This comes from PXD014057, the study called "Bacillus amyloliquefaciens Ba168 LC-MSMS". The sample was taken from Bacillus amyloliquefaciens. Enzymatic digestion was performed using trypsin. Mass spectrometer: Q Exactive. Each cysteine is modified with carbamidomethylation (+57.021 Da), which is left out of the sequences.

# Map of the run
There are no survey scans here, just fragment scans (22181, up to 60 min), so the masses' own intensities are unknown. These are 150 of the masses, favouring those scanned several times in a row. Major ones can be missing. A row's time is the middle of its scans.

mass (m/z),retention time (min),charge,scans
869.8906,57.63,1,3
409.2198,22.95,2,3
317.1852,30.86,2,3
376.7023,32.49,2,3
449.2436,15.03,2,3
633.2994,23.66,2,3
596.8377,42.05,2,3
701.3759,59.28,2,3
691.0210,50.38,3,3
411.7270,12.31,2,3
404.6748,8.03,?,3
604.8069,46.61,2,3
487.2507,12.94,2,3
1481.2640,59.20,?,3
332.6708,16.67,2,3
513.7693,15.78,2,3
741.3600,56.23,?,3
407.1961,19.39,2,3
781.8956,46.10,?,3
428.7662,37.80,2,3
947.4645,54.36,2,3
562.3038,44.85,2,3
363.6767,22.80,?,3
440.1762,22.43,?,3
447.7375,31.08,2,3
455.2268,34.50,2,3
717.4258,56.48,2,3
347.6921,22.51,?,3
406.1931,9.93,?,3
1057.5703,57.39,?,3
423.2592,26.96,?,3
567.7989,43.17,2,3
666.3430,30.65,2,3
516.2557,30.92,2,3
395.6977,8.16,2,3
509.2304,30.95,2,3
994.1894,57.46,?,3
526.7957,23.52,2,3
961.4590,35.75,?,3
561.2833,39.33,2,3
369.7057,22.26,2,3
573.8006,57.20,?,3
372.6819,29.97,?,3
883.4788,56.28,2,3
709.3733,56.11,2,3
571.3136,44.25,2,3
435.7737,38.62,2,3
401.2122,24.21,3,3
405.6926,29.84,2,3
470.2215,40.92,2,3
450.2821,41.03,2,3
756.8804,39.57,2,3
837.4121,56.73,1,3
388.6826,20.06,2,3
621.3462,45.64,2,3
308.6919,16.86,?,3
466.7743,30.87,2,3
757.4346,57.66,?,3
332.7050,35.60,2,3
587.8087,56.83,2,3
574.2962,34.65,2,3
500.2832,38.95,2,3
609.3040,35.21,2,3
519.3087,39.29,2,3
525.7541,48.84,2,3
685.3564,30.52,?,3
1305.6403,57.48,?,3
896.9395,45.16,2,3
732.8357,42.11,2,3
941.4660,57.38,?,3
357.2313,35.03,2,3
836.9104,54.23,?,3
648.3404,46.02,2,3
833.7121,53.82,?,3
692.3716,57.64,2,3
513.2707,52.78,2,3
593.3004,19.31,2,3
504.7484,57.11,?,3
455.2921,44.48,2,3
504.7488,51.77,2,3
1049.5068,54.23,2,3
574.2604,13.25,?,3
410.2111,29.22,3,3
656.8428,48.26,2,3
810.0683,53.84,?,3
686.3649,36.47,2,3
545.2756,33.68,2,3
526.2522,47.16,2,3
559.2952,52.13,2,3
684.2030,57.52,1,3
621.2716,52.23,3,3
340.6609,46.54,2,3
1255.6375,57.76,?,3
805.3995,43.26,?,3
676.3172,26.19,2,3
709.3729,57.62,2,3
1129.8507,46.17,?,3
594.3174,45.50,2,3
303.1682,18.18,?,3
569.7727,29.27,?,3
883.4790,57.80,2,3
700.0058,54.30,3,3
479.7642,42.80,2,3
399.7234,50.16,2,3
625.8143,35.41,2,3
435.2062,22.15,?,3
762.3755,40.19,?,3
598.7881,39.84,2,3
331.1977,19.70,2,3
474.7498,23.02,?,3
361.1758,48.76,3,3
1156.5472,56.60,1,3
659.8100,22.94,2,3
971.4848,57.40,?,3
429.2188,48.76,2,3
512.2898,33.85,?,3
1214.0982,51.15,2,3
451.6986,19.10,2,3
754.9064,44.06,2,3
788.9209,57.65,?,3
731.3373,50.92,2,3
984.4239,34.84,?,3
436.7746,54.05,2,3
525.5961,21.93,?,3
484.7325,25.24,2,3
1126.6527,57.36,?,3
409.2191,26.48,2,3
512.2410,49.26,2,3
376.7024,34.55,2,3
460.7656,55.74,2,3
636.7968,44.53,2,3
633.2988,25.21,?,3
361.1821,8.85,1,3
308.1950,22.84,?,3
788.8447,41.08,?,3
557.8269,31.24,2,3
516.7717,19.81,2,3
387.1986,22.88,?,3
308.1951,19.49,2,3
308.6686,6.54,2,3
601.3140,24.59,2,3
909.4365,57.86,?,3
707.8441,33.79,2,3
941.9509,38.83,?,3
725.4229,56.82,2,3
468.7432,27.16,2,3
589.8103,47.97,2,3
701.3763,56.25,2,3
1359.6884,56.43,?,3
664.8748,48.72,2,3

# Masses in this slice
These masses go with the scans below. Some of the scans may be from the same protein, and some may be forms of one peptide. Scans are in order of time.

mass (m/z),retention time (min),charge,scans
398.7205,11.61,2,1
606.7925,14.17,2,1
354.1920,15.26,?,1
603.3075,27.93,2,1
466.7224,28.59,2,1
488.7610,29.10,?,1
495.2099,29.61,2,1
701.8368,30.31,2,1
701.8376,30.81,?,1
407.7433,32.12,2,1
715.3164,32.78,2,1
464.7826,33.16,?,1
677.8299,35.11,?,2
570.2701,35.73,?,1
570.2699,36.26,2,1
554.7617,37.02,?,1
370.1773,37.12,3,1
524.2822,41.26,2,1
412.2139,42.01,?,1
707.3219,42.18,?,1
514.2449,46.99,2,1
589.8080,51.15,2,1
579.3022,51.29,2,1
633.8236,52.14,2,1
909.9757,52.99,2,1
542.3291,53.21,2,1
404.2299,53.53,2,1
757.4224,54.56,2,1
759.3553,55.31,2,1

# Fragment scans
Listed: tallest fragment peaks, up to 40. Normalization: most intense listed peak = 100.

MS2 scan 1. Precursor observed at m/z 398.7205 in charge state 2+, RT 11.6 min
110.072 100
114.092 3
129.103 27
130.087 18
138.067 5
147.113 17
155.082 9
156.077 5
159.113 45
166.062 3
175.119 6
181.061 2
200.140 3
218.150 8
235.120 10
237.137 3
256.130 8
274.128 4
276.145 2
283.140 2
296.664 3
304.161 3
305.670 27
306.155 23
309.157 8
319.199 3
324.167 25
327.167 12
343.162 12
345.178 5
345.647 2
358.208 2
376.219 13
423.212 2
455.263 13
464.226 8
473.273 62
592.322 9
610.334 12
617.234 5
Match: SVHPGTAK (prob. 95%)
Peak labels:
147.113: y1+
218.150: y2+
319.199: y3+
376.219: y4+
473.273: y5+
237.137: y5++
610.334: y6+
305.670: y6++
324.167: b3+
129.103: y1-H2O+
130.087: y1-NH3+
200.140: y2-H2O+
358.208: y4-H2O+
455.263: y5-H2O+
592.322: y6-H2O+
296.664: y6-H2O++
306.155: b3-H2O+
159.113: a2+
155.082: int(PG)
235.120: int(HP)
256.130: int(PGT)
327.167: int(PGTA)
110.072: H immonium

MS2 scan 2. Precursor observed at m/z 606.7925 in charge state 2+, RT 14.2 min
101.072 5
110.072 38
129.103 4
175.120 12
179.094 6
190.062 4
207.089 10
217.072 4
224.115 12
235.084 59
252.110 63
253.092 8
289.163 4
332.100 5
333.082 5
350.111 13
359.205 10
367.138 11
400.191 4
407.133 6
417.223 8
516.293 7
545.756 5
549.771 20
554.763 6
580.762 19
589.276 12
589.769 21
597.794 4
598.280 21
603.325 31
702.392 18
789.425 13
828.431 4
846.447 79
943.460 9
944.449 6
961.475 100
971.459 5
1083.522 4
Match: NHDGSVSVQNR (prob. 90%)
Peak labels:
175.120: y1+
289.163: y2+
417.223: y3+
516.293: y4+
603.325: y5+
702.392: y6+
789.425: y7+
846.447: y8+
961.475: y9+
549.771: y10++
252.110: b2+
367.138: b3+
828.431: y8-H2O+
943.460: y9-H2O+
944.449: y9-NH3+
235.084: b2-NH3+
350.111: b3-NH3+
407.133: b4-NH3+
224.115: a2+
598.280: parent-NH3++
101.072: Q immonium
110.072: H immonium

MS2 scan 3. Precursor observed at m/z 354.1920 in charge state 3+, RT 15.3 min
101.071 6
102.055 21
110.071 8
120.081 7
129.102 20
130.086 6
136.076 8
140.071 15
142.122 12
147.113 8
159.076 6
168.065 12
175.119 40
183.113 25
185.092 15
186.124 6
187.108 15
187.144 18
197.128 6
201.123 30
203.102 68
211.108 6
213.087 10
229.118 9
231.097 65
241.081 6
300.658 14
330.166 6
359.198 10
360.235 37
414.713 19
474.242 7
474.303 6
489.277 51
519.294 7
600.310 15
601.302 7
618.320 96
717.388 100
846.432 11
Match: ITEVEEGKR (prob. 99%)
Peak labels:
175.119: y1+
360.235: y3+
489.277: y4+
618.320: y5+
717.388: y6+
359.198: y6++
846.432: y7+
474.242: y8++
600.310: y5-H2O+
300.658: y5-H2O++
414.713: y7-H2O++
197.128: b2-H2O+
187.144: a2+
186.124: int(GK)
201.123: int(EV-CO)
203.102: int(TE-CO)
211.108: int(EV-H2O)
213.087: int(TE-H2O)
229.118: int(EV)
231.097: int(TE)
330.166: int(TEV)
102.055: E immonium

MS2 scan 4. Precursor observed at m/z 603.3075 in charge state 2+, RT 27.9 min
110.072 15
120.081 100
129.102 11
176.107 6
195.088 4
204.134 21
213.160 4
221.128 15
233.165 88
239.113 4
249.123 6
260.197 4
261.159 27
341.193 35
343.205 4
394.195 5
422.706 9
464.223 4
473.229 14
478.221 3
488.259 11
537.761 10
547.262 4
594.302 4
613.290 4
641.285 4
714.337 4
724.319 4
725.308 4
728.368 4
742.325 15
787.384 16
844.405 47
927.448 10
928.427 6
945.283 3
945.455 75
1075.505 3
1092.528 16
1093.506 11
Match: IFTGGQNFHGK (prob. 99%)
Peak labels:
204.134: y2+
341.193: y3+
488.259: y4+
787.384: y7+
394.195: y7++
844.405: y8+
422.706: y8++
945.455: y9+
473.229: y9++
1092.528: y10+
261.159: b2+
129.102: y1-H2O+
927.448: y9-H2O+
928.427: y9-NH3+
464.223: y9-H2O++
537.761: y10-H2O++
233.165: a2+
594.302: parent-H2O++
195.088: int(HG)
221.128: int(FT-CO)
249.123: int(FT)
110.072: H immonium
120.081: F immonium

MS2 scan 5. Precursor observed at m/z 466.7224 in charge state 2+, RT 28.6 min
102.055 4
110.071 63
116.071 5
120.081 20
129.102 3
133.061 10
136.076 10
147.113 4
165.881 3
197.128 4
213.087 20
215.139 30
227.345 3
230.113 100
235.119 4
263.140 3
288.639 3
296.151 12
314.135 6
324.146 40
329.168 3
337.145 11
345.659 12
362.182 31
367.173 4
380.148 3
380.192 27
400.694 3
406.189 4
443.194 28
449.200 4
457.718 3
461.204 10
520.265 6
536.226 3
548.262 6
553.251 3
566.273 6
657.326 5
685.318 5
Match: ELHWHPN (prob. 98%)
Peak labels:
133.061: y1+
230.113: y2+
367.173: y3+
553.251: y4+
345.659: y5++
380.192: b3+
566.273: b4+
400.694: b6++
213.087: y2-NH3+
536.226: y4-NH3+
337.145: y5-NH3++
362.182: b3-H2O+
548.262: b4-H2O+
685.318: b5-H2O+
102.055: a1+
215.139: a2+
457.718: parent-H2O++
235.119: int(HP)
296.151: int(HW-CO)
324.146: int(HW)
461.204: int(HWH)
110.071: H immonium

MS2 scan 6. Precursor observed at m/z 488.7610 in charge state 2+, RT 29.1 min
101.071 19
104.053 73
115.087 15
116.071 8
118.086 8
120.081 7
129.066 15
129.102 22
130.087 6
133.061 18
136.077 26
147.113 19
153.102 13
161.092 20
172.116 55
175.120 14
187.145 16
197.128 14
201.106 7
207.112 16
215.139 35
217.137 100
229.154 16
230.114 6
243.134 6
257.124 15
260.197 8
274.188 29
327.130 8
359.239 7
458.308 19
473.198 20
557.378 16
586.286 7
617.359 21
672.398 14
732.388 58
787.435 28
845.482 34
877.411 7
Match: MLDTQQIK (prob. 99%)
Peak labels:
147.113: y1+
260.197: y2+
617.359: y5+
732.388: y6+
845.482: y7+
129.102: y1-H2O+
130.087: y1-NH3+
217.137: a2+
473.198: int(DTQQ)
101.071: Q immonium
104.053: M immonium

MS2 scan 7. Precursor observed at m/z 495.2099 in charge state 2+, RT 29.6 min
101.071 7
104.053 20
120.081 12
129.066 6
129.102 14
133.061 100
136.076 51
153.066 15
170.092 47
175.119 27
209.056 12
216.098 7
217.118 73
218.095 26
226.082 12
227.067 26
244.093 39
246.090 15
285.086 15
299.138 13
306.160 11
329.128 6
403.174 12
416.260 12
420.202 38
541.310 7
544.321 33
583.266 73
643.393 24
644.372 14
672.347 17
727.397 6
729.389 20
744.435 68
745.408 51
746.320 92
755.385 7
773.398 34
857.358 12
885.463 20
Match: DQYYNMR (prob. 99%)
Peak labels:
175.119: y1+
306.160: y2+
420.202: y3+
583.266: y4+
244.093: b2+
403.174: y3-NH3+
857.358: y6-NH3+
226.082: b2-H2O+
227.067: b2-NH3+
216.098: a2+
101.071: Q immonium
104.053: M immonium
136.076: Y immonium

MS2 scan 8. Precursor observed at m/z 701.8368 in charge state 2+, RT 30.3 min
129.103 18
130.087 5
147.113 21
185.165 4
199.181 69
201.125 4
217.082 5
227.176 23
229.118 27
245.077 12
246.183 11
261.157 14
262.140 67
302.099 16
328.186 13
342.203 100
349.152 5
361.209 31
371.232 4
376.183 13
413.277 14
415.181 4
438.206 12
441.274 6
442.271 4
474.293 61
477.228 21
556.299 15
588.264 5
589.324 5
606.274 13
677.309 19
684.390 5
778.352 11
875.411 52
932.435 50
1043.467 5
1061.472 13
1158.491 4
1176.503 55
Match: LLDEGPTAETDGGK (prob. 99%)
Peak labels:
147.113: y1+
261.157: y3+
376.183: y4+
477.228: y5+
606.274: y6+
677.309: y7+
778.352: y8+
875.411: y9+
438.206: y9++
932.435: y10+
1061.472: y11+
1176.503: y12+
227.176: b2+
342.203: b3+
129.103: y1-H2O+
130.087: y1-NH3+
588.264: y6-H2O+
1043.467: y11-H2O+
1158.491: y12-H2O+
199.181: a2+
201.125: int(LD-CO)
217.082: int(TD)
229.118: int(LD)
245.077: int(DE)
302.099: int(DEG)
415.181: int(LDEG)

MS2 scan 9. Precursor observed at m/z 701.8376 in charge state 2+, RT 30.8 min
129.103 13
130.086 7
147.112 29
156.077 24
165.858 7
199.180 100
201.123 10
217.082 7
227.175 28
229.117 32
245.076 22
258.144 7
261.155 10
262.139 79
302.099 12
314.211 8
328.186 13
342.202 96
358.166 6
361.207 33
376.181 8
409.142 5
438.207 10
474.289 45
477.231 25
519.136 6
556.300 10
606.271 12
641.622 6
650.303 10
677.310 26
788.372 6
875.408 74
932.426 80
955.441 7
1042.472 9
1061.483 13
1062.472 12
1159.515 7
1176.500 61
The same precursor as scan 8. Shared peaks include that scan's y4+, y5+, y6+, y7+, y9+, y9++, y10+ and y12+.
Match: LLDEGPTAETDGGK (prob. 99%)
Peak labels:
147.112: y1+
261.155: y3+
376.181: y4+
477.231: y5+
606.271: y6+
677.310: y7+
875.408: y9+
438.207: y9++
932.426: y10+
1176.500: y12+
227.175: b2+
342.202: b3+
129.103: y1-H2O+
130.086: y1-NH3+
199.180: a2+
201.123: int(LD-CO)
217.082: int(TD)
229.117: int(LD)
245.076: int(DE)
302.099: int(DEG)

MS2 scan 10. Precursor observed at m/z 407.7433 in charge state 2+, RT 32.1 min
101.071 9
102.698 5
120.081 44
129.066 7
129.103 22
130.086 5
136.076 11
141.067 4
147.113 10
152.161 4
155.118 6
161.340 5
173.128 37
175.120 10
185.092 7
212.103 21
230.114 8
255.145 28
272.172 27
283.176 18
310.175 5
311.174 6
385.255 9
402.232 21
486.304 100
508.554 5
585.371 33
Match: GATVTIPR (prob. 99%)
Peak labels:
175.120: y1+
272.172: y2+
385.255: y3+
486.304: y4+
585.371: y5+
129.066: b2+
230.114: b3+
255.145: y2-NH3+
212.103: b3-H2O+
311.174: b4-H2O+
101.071: a2+

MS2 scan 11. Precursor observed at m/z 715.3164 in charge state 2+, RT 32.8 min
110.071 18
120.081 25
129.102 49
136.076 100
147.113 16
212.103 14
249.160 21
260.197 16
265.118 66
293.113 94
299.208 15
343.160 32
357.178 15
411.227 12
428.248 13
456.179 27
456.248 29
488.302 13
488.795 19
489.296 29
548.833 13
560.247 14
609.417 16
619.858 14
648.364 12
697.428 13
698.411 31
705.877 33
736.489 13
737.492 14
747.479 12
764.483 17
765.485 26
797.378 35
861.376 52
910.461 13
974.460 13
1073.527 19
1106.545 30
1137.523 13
Match: YEYISVDHM(ox)EK (prob. 99%)
Peak labels:
147.113: y1+
560.247: y4+
861.376: y7+
974.460: y8+
1137.523: y9+
293.113: b2+
456.179: b3+
129.102: y1-H2O+
797.378: y7-CH4SO+
910.461: y8-CH4SO+
1073.527: y9-CH4SO+
265.118: a2+
110.071: H immonium
136.076: Y immonium

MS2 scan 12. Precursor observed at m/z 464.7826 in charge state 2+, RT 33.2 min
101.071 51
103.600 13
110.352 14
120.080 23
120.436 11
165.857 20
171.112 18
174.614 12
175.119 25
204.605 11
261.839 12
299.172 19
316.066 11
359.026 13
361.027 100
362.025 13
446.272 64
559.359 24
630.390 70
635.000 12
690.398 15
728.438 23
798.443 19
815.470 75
Match: IGQAIGTIR (prob. 99%)
Peak labels:
175.119: y1+
446.272: y4+
559.359: y5+
630.390: y6+
815.470: y8+
171.112: b2+
299.172: b3+
798.443: y8-NH3+
101.071: Q immonium

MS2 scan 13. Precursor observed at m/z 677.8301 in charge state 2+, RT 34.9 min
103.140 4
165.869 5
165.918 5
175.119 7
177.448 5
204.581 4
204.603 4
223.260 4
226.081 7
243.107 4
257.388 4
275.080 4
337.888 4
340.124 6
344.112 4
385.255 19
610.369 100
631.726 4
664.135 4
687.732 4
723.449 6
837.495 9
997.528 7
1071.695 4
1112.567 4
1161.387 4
Match: ENNCNIPQPIR (prob. 99%)
Peak labels:
175.119: y1+
385.255: y3+
610.369: y5+
723.449: y6+
837.495: y7+
997.528: y8+
226.081: b2-H2O+
340.124: b3-H2O+
275.080: int(NC)

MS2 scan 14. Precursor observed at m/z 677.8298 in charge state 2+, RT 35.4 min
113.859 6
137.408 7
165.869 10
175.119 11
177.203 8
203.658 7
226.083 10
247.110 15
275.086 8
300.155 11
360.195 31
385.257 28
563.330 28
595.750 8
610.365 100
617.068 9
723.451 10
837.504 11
The same precursor as scan 13. The peaks in common include that scan's y1+, y3+, y5+, y6+ and y7+.
Match: ENNCNIPQPIR (prob. 99%)
Peak labels:
175.119: y1+
385.257: y3+
610.365: y5+
723.451: y6+
837.504: y7+
226.083: b2-H2O+

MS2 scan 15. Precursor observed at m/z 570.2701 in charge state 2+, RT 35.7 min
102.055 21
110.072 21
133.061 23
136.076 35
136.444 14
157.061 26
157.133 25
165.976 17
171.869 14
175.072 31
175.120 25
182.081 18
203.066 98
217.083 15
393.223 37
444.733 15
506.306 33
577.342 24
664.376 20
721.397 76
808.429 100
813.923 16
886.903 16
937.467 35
Match: SDESGSAIAFR (prob. 99%)
Peak labels:
175.120: y1+
393.223: y3+
506.306: y4+
577.342: y5+
664.376: y6+
721.397: y7+
808.429: y8+
937.467: y9+
203.066: b2+
175.072: a2+
217.083: int(ES)
102.055: E immonium

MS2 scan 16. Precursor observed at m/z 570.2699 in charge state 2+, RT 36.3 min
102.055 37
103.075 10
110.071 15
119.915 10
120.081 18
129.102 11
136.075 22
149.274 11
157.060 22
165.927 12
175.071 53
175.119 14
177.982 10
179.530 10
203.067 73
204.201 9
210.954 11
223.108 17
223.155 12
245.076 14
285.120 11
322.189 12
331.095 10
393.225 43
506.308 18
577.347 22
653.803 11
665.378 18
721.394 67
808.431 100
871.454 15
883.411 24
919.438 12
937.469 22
Same precursor as scan 15. Shared peaks include that scan's b2+, y1+, y3+, y4+, y5+, y7+, y8+ and y9+.
Match: SDESGSAIAFR (prob. 99%)
Peak labels:
175.119: y1+
322.189: y2+
393.225: y3+
506.308: y4+
577.347: y5+
721.394: y7+
808.431: y8+
937.469: y9+
203.067: b2+
175.071: a2+
245.076: int(DE)
102.055: E immonium
120.081: F immonium

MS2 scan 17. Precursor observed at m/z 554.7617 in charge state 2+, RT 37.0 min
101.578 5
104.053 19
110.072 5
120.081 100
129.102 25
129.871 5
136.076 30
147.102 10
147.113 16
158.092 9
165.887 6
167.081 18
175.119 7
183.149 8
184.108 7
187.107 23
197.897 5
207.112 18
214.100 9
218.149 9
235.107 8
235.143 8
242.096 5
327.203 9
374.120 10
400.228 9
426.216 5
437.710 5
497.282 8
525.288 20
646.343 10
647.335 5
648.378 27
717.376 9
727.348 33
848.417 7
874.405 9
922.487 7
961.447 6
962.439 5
Match: FSFSDVHNR (prob. 99%)
Peak labels:
175.119: y1+
426.216: y3+
525.288: y4+
727.348: y6+
874.405: y7+
437.710: y7++
961.447: y8+
235.107: b2+
158.092: y1-NH3+
207.112: a2+
110.072: H immonium
120.081: F immonium

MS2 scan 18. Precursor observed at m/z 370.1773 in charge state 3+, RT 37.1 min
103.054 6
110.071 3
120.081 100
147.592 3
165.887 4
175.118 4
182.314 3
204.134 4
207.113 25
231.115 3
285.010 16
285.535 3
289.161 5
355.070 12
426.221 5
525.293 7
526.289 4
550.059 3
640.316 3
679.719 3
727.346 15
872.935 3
The same neutral mass as scan 17, in a different charge state and at about the same time. The peaks in common include scan 17's y1+, y3+, y4+ and y6+.
Match: FSFSDVHNR (prob. 99%)
Peak labels:
175.118: y1+
289.161: y2+
426.221: y3+
525.293: y4+
640.316: y5+
727.346: y6+
207.113: a2+
110.071: H immonium
120.081: F immonium

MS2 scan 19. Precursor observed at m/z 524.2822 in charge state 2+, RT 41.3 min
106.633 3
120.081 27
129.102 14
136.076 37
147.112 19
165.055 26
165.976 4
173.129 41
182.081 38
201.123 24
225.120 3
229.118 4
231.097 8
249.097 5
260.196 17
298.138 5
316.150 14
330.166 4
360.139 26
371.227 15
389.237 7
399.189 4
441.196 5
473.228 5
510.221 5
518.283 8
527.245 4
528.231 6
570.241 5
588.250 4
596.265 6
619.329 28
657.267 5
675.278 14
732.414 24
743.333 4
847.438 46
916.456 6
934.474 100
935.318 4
Match: ISDLTEEIK (prob. 99%)
Peak labels:
147.112: y1+
260.196: y2+
389.237: y3+
518.283: y4+
619.329: y5+
732.414: y6+
847.438: y7+
934.474: y8+
201.123: b2+
316.150: b3+
129.102: y1-H2O+
371.227: y3-H2O+
916.456: y8-H2O+
298.138: b3-H2O+
173.129: a2+
229.118: int(DL)
231.097: int(TE)
330.166: int(DLT)
360.139: int(TEE)

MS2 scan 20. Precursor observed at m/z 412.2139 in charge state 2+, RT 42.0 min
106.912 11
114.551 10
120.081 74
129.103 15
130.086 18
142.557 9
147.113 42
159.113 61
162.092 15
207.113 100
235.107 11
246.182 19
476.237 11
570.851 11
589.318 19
Match: SFIDDVK (prob. 85%) / another sequence or form (prob. 15%)
Peak labels:
147.113: y1+
246.182: y2+
476.237: y4+
589.318: y5+
235.107: b2+
129.103: y1-H2O+
130.086: y1-NH3+
207.113: a2+
120.081: F immonium

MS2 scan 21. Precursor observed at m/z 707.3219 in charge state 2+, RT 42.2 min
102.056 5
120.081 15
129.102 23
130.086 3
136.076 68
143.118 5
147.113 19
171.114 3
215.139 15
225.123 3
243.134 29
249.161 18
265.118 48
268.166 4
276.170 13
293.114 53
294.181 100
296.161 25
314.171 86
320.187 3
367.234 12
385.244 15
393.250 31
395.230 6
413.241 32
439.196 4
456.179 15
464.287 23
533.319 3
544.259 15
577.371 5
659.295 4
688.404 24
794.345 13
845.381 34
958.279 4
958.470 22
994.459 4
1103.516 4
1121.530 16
Against scan 11, the neutral mass is about 15.99 Da lighter. The peaks in common include that scan's b2+, b3+ and y1+. Moved by the same mass: that scan's y4+ to 544.259, y7+ to 845.381, y8+ to 958.470, y9+ to 1121.530.
Match: YEYISVDHMEK (prob. 99%)
Peak labels:
147.113: y1+
544.259: y4+
659.295: y5+
845.381: y7+
958.470: y8+
1121.530: y9+
293.114: b2+
456.179: b3+
129.102: y1-H2O+
130.086: y1-NH3+
1103.516: y9-H2O+
265.118: a2+
439.196: int(SVDH)
102.056: E immonium
136.076: Y immonium

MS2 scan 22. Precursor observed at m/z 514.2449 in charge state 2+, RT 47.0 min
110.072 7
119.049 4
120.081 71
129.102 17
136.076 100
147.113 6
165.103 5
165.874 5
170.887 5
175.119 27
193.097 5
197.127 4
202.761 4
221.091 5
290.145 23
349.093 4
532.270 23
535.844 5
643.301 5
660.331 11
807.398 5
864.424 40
Match: YGFQLEDR (prob. 99%)
Peak labels:
175.119: y1+
290.145: y2+
532.270: y4+
660.331: y5+
807.398: y6+
864.424: y7+
221.091: b2+
643.301: y5-NH3+
193.097: a2+
120.081: F immonium
136.076: Y immonium

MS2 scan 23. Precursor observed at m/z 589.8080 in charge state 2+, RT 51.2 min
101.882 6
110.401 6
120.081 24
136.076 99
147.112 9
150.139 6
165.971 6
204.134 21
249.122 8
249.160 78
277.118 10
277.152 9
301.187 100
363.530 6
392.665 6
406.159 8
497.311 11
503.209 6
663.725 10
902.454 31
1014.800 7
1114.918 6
Match: YIFEEPVPGK (prob. 99%)
Peak labels:
147.112: y1+
204.134: y2+
301.187: y3+
497.311: y5+
249.160: y5++
902.454: y8+
277.152: b2+
249.122: int(FE-CO)
277.118: int(FE)
406.159: int(FEE)
503.209: int(FEEP)
120.081: F immonium
136.076: Y immonium

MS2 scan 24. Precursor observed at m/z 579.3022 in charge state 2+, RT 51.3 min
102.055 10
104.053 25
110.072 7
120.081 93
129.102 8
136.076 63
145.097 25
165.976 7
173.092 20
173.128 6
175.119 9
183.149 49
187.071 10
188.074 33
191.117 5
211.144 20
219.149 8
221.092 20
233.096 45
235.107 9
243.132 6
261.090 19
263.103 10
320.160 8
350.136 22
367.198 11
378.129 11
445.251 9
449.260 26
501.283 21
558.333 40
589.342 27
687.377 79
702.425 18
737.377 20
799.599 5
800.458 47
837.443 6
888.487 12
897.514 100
Match: MEPLELNGVR (prob. 99%)
Peak labels:
175.119: y1+
445.251: y4+
558.333: y5+
687.377: y6+
800.458: y7+
897.514: y8+
449.260: y8++
261.090: b2+
233.096: a2+
183.149: int(PL-CO)
211.144: int(PL)
243.132: int(LE)
102.055: E immonium
104.053: M immonium

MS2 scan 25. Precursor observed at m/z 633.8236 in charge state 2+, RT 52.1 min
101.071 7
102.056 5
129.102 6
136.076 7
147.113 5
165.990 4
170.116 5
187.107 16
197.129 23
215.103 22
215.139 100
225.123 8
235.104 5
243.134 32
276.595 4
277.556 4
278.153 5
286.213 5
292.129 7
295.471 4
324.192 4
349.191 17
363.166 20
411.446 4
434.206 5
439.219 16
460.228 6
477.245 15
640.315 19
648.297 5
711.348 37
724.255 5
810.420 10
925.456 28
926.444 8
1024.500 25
Match: EIVDVAYQAMK (prob. 99%)
Peak labels:
147.113: y1+
278.153: y2+
349.191: y3+
477.245: y4+
640.315: y5+
711.348: y6+
810.420: y7+
925.456: y8+
1024.500: y9+
243.134: b2+
129.102: y1-H2O+
460.228: y4-NH3+
225.123: b2-H2O+
324.192: b3-H2O+
439.219: b4-H2O+
102.056: a1+
215.139: a2+
187.107: int(VD-CO)
215.103: int(VD)
292.129: int(YQ)
363.166: int(AYQ)
434.206: int(AYQA)
101.071: Q immonium
136.076: Y immonium

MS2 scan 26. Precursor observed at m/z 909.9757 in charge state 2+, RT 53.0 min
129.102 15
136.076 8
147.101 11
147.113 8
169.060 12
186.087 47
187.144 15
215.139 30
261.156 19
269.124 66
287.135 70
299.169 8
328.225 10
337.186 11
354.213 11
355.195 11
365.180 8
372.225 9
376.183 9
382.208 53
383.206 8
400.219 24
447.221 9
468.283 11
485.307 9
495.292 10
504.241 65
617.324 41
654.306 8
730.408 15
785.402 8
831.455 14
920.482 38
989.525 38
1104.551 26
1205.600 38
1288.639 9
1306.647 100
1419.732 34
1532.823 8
Match: GQTLITTDGTTLLGADNK (prob. 99%)
Peak labels:
147.113: y1+
261.156: y2+
376.183: y3+
447.221: y4+
504.241: y5+
617.324: y6+
730.408: y7+
831.455: y8+
989.525: y10+
1104.551: y11+
1205.600: y12+
1306.647: y13+
1419.732: y14+
1532.823: y15+
186.087: b2+
287.135: b3+
400.219: b4+
129.102: y1-H2O+
1288.639: y13-H2O+
169.060: b2-NH3+
269.124: b3-H2O+
382.208: b4-H2O+
495.292: b5-H2O+
372.225: a4+
187.144: int(TL-CO)
215.139: int(TL)
328.225: int(TLI)

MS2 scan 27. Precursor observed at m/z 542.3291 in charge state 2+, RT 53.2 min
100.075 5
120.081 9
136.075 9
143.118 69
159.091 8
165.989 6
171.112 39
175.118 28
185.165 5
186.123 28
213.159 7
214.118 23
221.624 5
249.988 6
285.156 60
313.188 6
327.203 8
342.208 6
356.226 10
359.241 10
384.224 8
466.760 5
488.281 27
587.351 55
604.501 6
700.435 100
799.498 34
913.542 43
Match: AVNVIVEIAR (prob. 99%)
Peak labels:
175.118: y1+
359.241: y3+
488.281: y4+
587.351: y5+
700.435: y6+
799.498: y7+
913.542: y8+
171.112: b2+
285.156: b3+
384.224: b4+
342.208: y3-NH3+
143.118: a2+
356.226: a4+
185.165: int(VI-CO)
186.123: int(VN-CO)
213.159: int(VI)
214.118: int(VN)
313.188: int(VNV)
327.203: int(NVI)

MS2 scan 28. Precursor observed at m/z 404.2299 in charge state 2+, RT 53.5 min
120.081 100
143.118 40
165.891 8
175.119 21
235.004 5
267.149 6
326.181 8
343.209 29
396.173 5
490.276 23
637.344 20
Match: GLFFPAR (prob. 99%)
Peak labels:
175.119: y1+
343.209: y3+
490.276: y4+
637.344: y5+
326.181: y3-NH3+
143.118: a2+
120.081: F immonium

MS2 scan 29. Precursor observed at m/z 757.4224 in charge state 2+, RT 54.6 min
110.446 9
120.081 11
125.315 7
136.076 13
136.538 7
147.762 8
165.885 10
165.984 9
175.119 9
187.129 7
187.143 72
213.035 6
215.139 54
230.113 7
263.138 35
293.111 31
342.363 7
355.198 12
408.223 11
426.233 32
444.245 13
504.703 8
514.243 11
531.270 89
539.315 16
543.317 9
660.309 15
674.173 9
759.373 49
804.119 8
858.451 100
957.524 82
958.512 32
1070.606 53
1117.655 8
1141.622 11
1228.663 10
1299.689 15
Match: TIASALVVVEPGAMR (prob. 99%)
Peak labels:
175.119: y1+
531.270: y5+
660.309: y6+
759.373: y7+
858.451: y8+
957.524: y9+
1070.606: y10+
1141.622: y11+
1228.663: y12+
1299.689: y13+
215.139: b2+
444.245: b5+
514.243: y5-NH3+
355.198: b4-H2O+
426.233: b5-H2O+
539.315: b6-H2O+
187.143: a2+
230.113: int(ASA)

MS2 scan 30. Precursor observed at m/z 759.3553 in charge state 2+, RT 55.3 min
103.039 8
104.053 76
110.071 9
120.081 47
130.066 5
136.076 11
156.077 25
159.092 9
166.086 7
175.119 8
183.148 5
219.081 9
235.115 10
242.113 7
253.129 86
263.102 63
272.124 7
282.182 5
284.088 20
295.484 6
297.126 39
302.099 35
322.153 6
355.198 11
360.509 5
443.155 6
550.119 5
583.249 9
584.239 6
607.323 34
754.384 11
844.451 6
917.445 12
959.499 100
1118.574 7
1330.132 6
Match: EGDLWYFPSGLPH (prob. 50%) / EGDLWYFPSGIPH (prob. 50%)
Mass alone cannot separate the I and L versions.
Peak labels under the best match:
156.077: y1+
253.129: y2+
607.323: y6+
754.384: y7+
917.445: y8+
302.099: b3+
284.088: b3-H2O+
583.249: b5-H2O+
242.113: int(PSG)
355.198: int(PSGL)
110.071: H immonium
120.081: F immonium
136.076: Y immonium
159.092: W immonium

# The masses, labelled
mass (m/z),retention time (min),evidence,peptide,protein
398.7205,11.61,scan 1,SVHPGTAK,pepT
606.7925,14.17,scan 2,NHDGSVSVQNR,dfnA
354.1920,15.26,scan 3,ITEVEEGKR,fabZ
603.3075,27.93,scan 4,IFTGGQNFHGK,pepT
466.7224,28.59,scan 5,ELHWHPN,Oxalate decarboxylase family bicupin (A0AAP3YI67)
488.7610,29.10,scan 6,MLDTQQIK,fabZ
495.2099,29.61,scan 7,DQYYNMR,pepT
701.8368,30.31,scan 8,LLDEGPTAETDGGK,Oxalate decarboxylase family bicupin (A0AAP3YI67)
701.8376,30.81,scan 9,LLDEGPTAETDGGK,Oxalate decarboxylase family bicupin (A0AAP3YI67)
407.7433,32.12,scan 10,GATVTIPR,Oxalate decarboxylase family bicupin (A0AAP3YI67)
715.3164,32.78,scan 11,YEYISVDHM(ox)EK,pepT
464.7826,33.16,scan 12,IGQAIGTIR,dfnA
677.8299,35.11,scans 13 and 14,ENNCNIPQPIR,Oxalate decarboxylase family bicupin (A0AAP3YI67)
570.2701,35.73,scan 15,SDESGSAIAFR,Transporter substrate-binding domain-containing protein (A0AAP4DGV3)
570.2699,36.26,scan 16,SDESGSAIAFR,Transporter substrate-binding domain-containing protein (A0AAP4DGV3)
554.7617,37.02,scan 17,FSFSDVHNR,Oxalate decarboxylase family bicupin (A0AAP3YI67)
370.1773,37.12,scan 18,FSFSDVHNR,Oxalate decarboxylase family bicupin (A0AAP3YI67)
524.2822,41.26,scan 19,ISDLTEEIK,Transporter substrate-binding domain-containing protein (A0AAP4DGV3)
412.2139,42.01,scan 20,SFIDDVK,Oxalate decarboxylase family bicupin (A0AAP3YI67)
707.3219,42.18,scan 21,YEYISVDHMEK,pepT
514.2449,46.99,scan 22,YGFQLEDR,Transporter substrate-binding domain-containing protein (A0AAP4DGV3)
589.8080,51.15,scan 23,YIFEEPVPGK,Oxalate decarboxylase family bicupin (A0AAP3YI67)
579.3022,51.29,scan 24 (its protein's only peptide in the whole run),MEPLELNGVR,DUF3219 family protein (A0AAP7NBI4) (rests on one peptide)
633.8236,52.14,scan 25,EIVDVAYQAMK,pepT
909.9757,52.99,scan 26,GQTLITTDGTTLLGADNK,pepT
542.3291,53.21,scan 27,AVNVIVEIAR,pepT
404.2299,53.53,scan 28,GLFFPAR,dfnA
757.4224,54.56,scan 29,TIASALVVVEPGAMR,Oxalate decarboxylase family bicupin (A0AAP3YI67)
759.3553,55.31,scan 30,EGDLWYFPSGLPH (I or L uncertain),Oxalate decarboxylase family bicupin (A0AAP3YI67)

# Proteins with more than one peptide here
- Scans 1, 4, 7, 11, 21, 25, 26 and 27: 7 peptides of Peptidase T (pepT, A0AAP7N6T4). These scans cover residues 127-144, 224-231, 319-325, 333-343 and 373-404 of its 410 residues.
- Scans 2, 12 and 28: 3 peptides of [acyl-carrier-protein] S-malonyltransferase (dfnA, A0A1S6KMC6). These scans cover residues 364-372, 433-443 and 607-613 of its 752 residues.
- Scans 3 and 6: 2 peptides of 3-hydroxyacyl-[acyl-carrier-protein] dehydratase FabZ (fabZ, A0A0D7XMY2). These scans cover residues 1-8 and 23-31 of its 141 residues.
- Scans 5, 8, 9, 10, 13, 14, 17, 18, 20, 23, 29 and 30: 9 peptides of Oxalate decarboxylase family bicupin (PV946_17495, A0AAP3YI67). These scans cover residues 4-14, 18-25, 52-60, 123-142, 202-211, 232-245 and 259-280 of its 386 residues.
- Scans 15, 16, 19 and 22: 3 peptides of Transporter substrate-binding domain-containing protein (PV946_02040, A0AAP4DGV3). These scans cover residues 159-166, 169-177 and 211-221 of its 255 residues.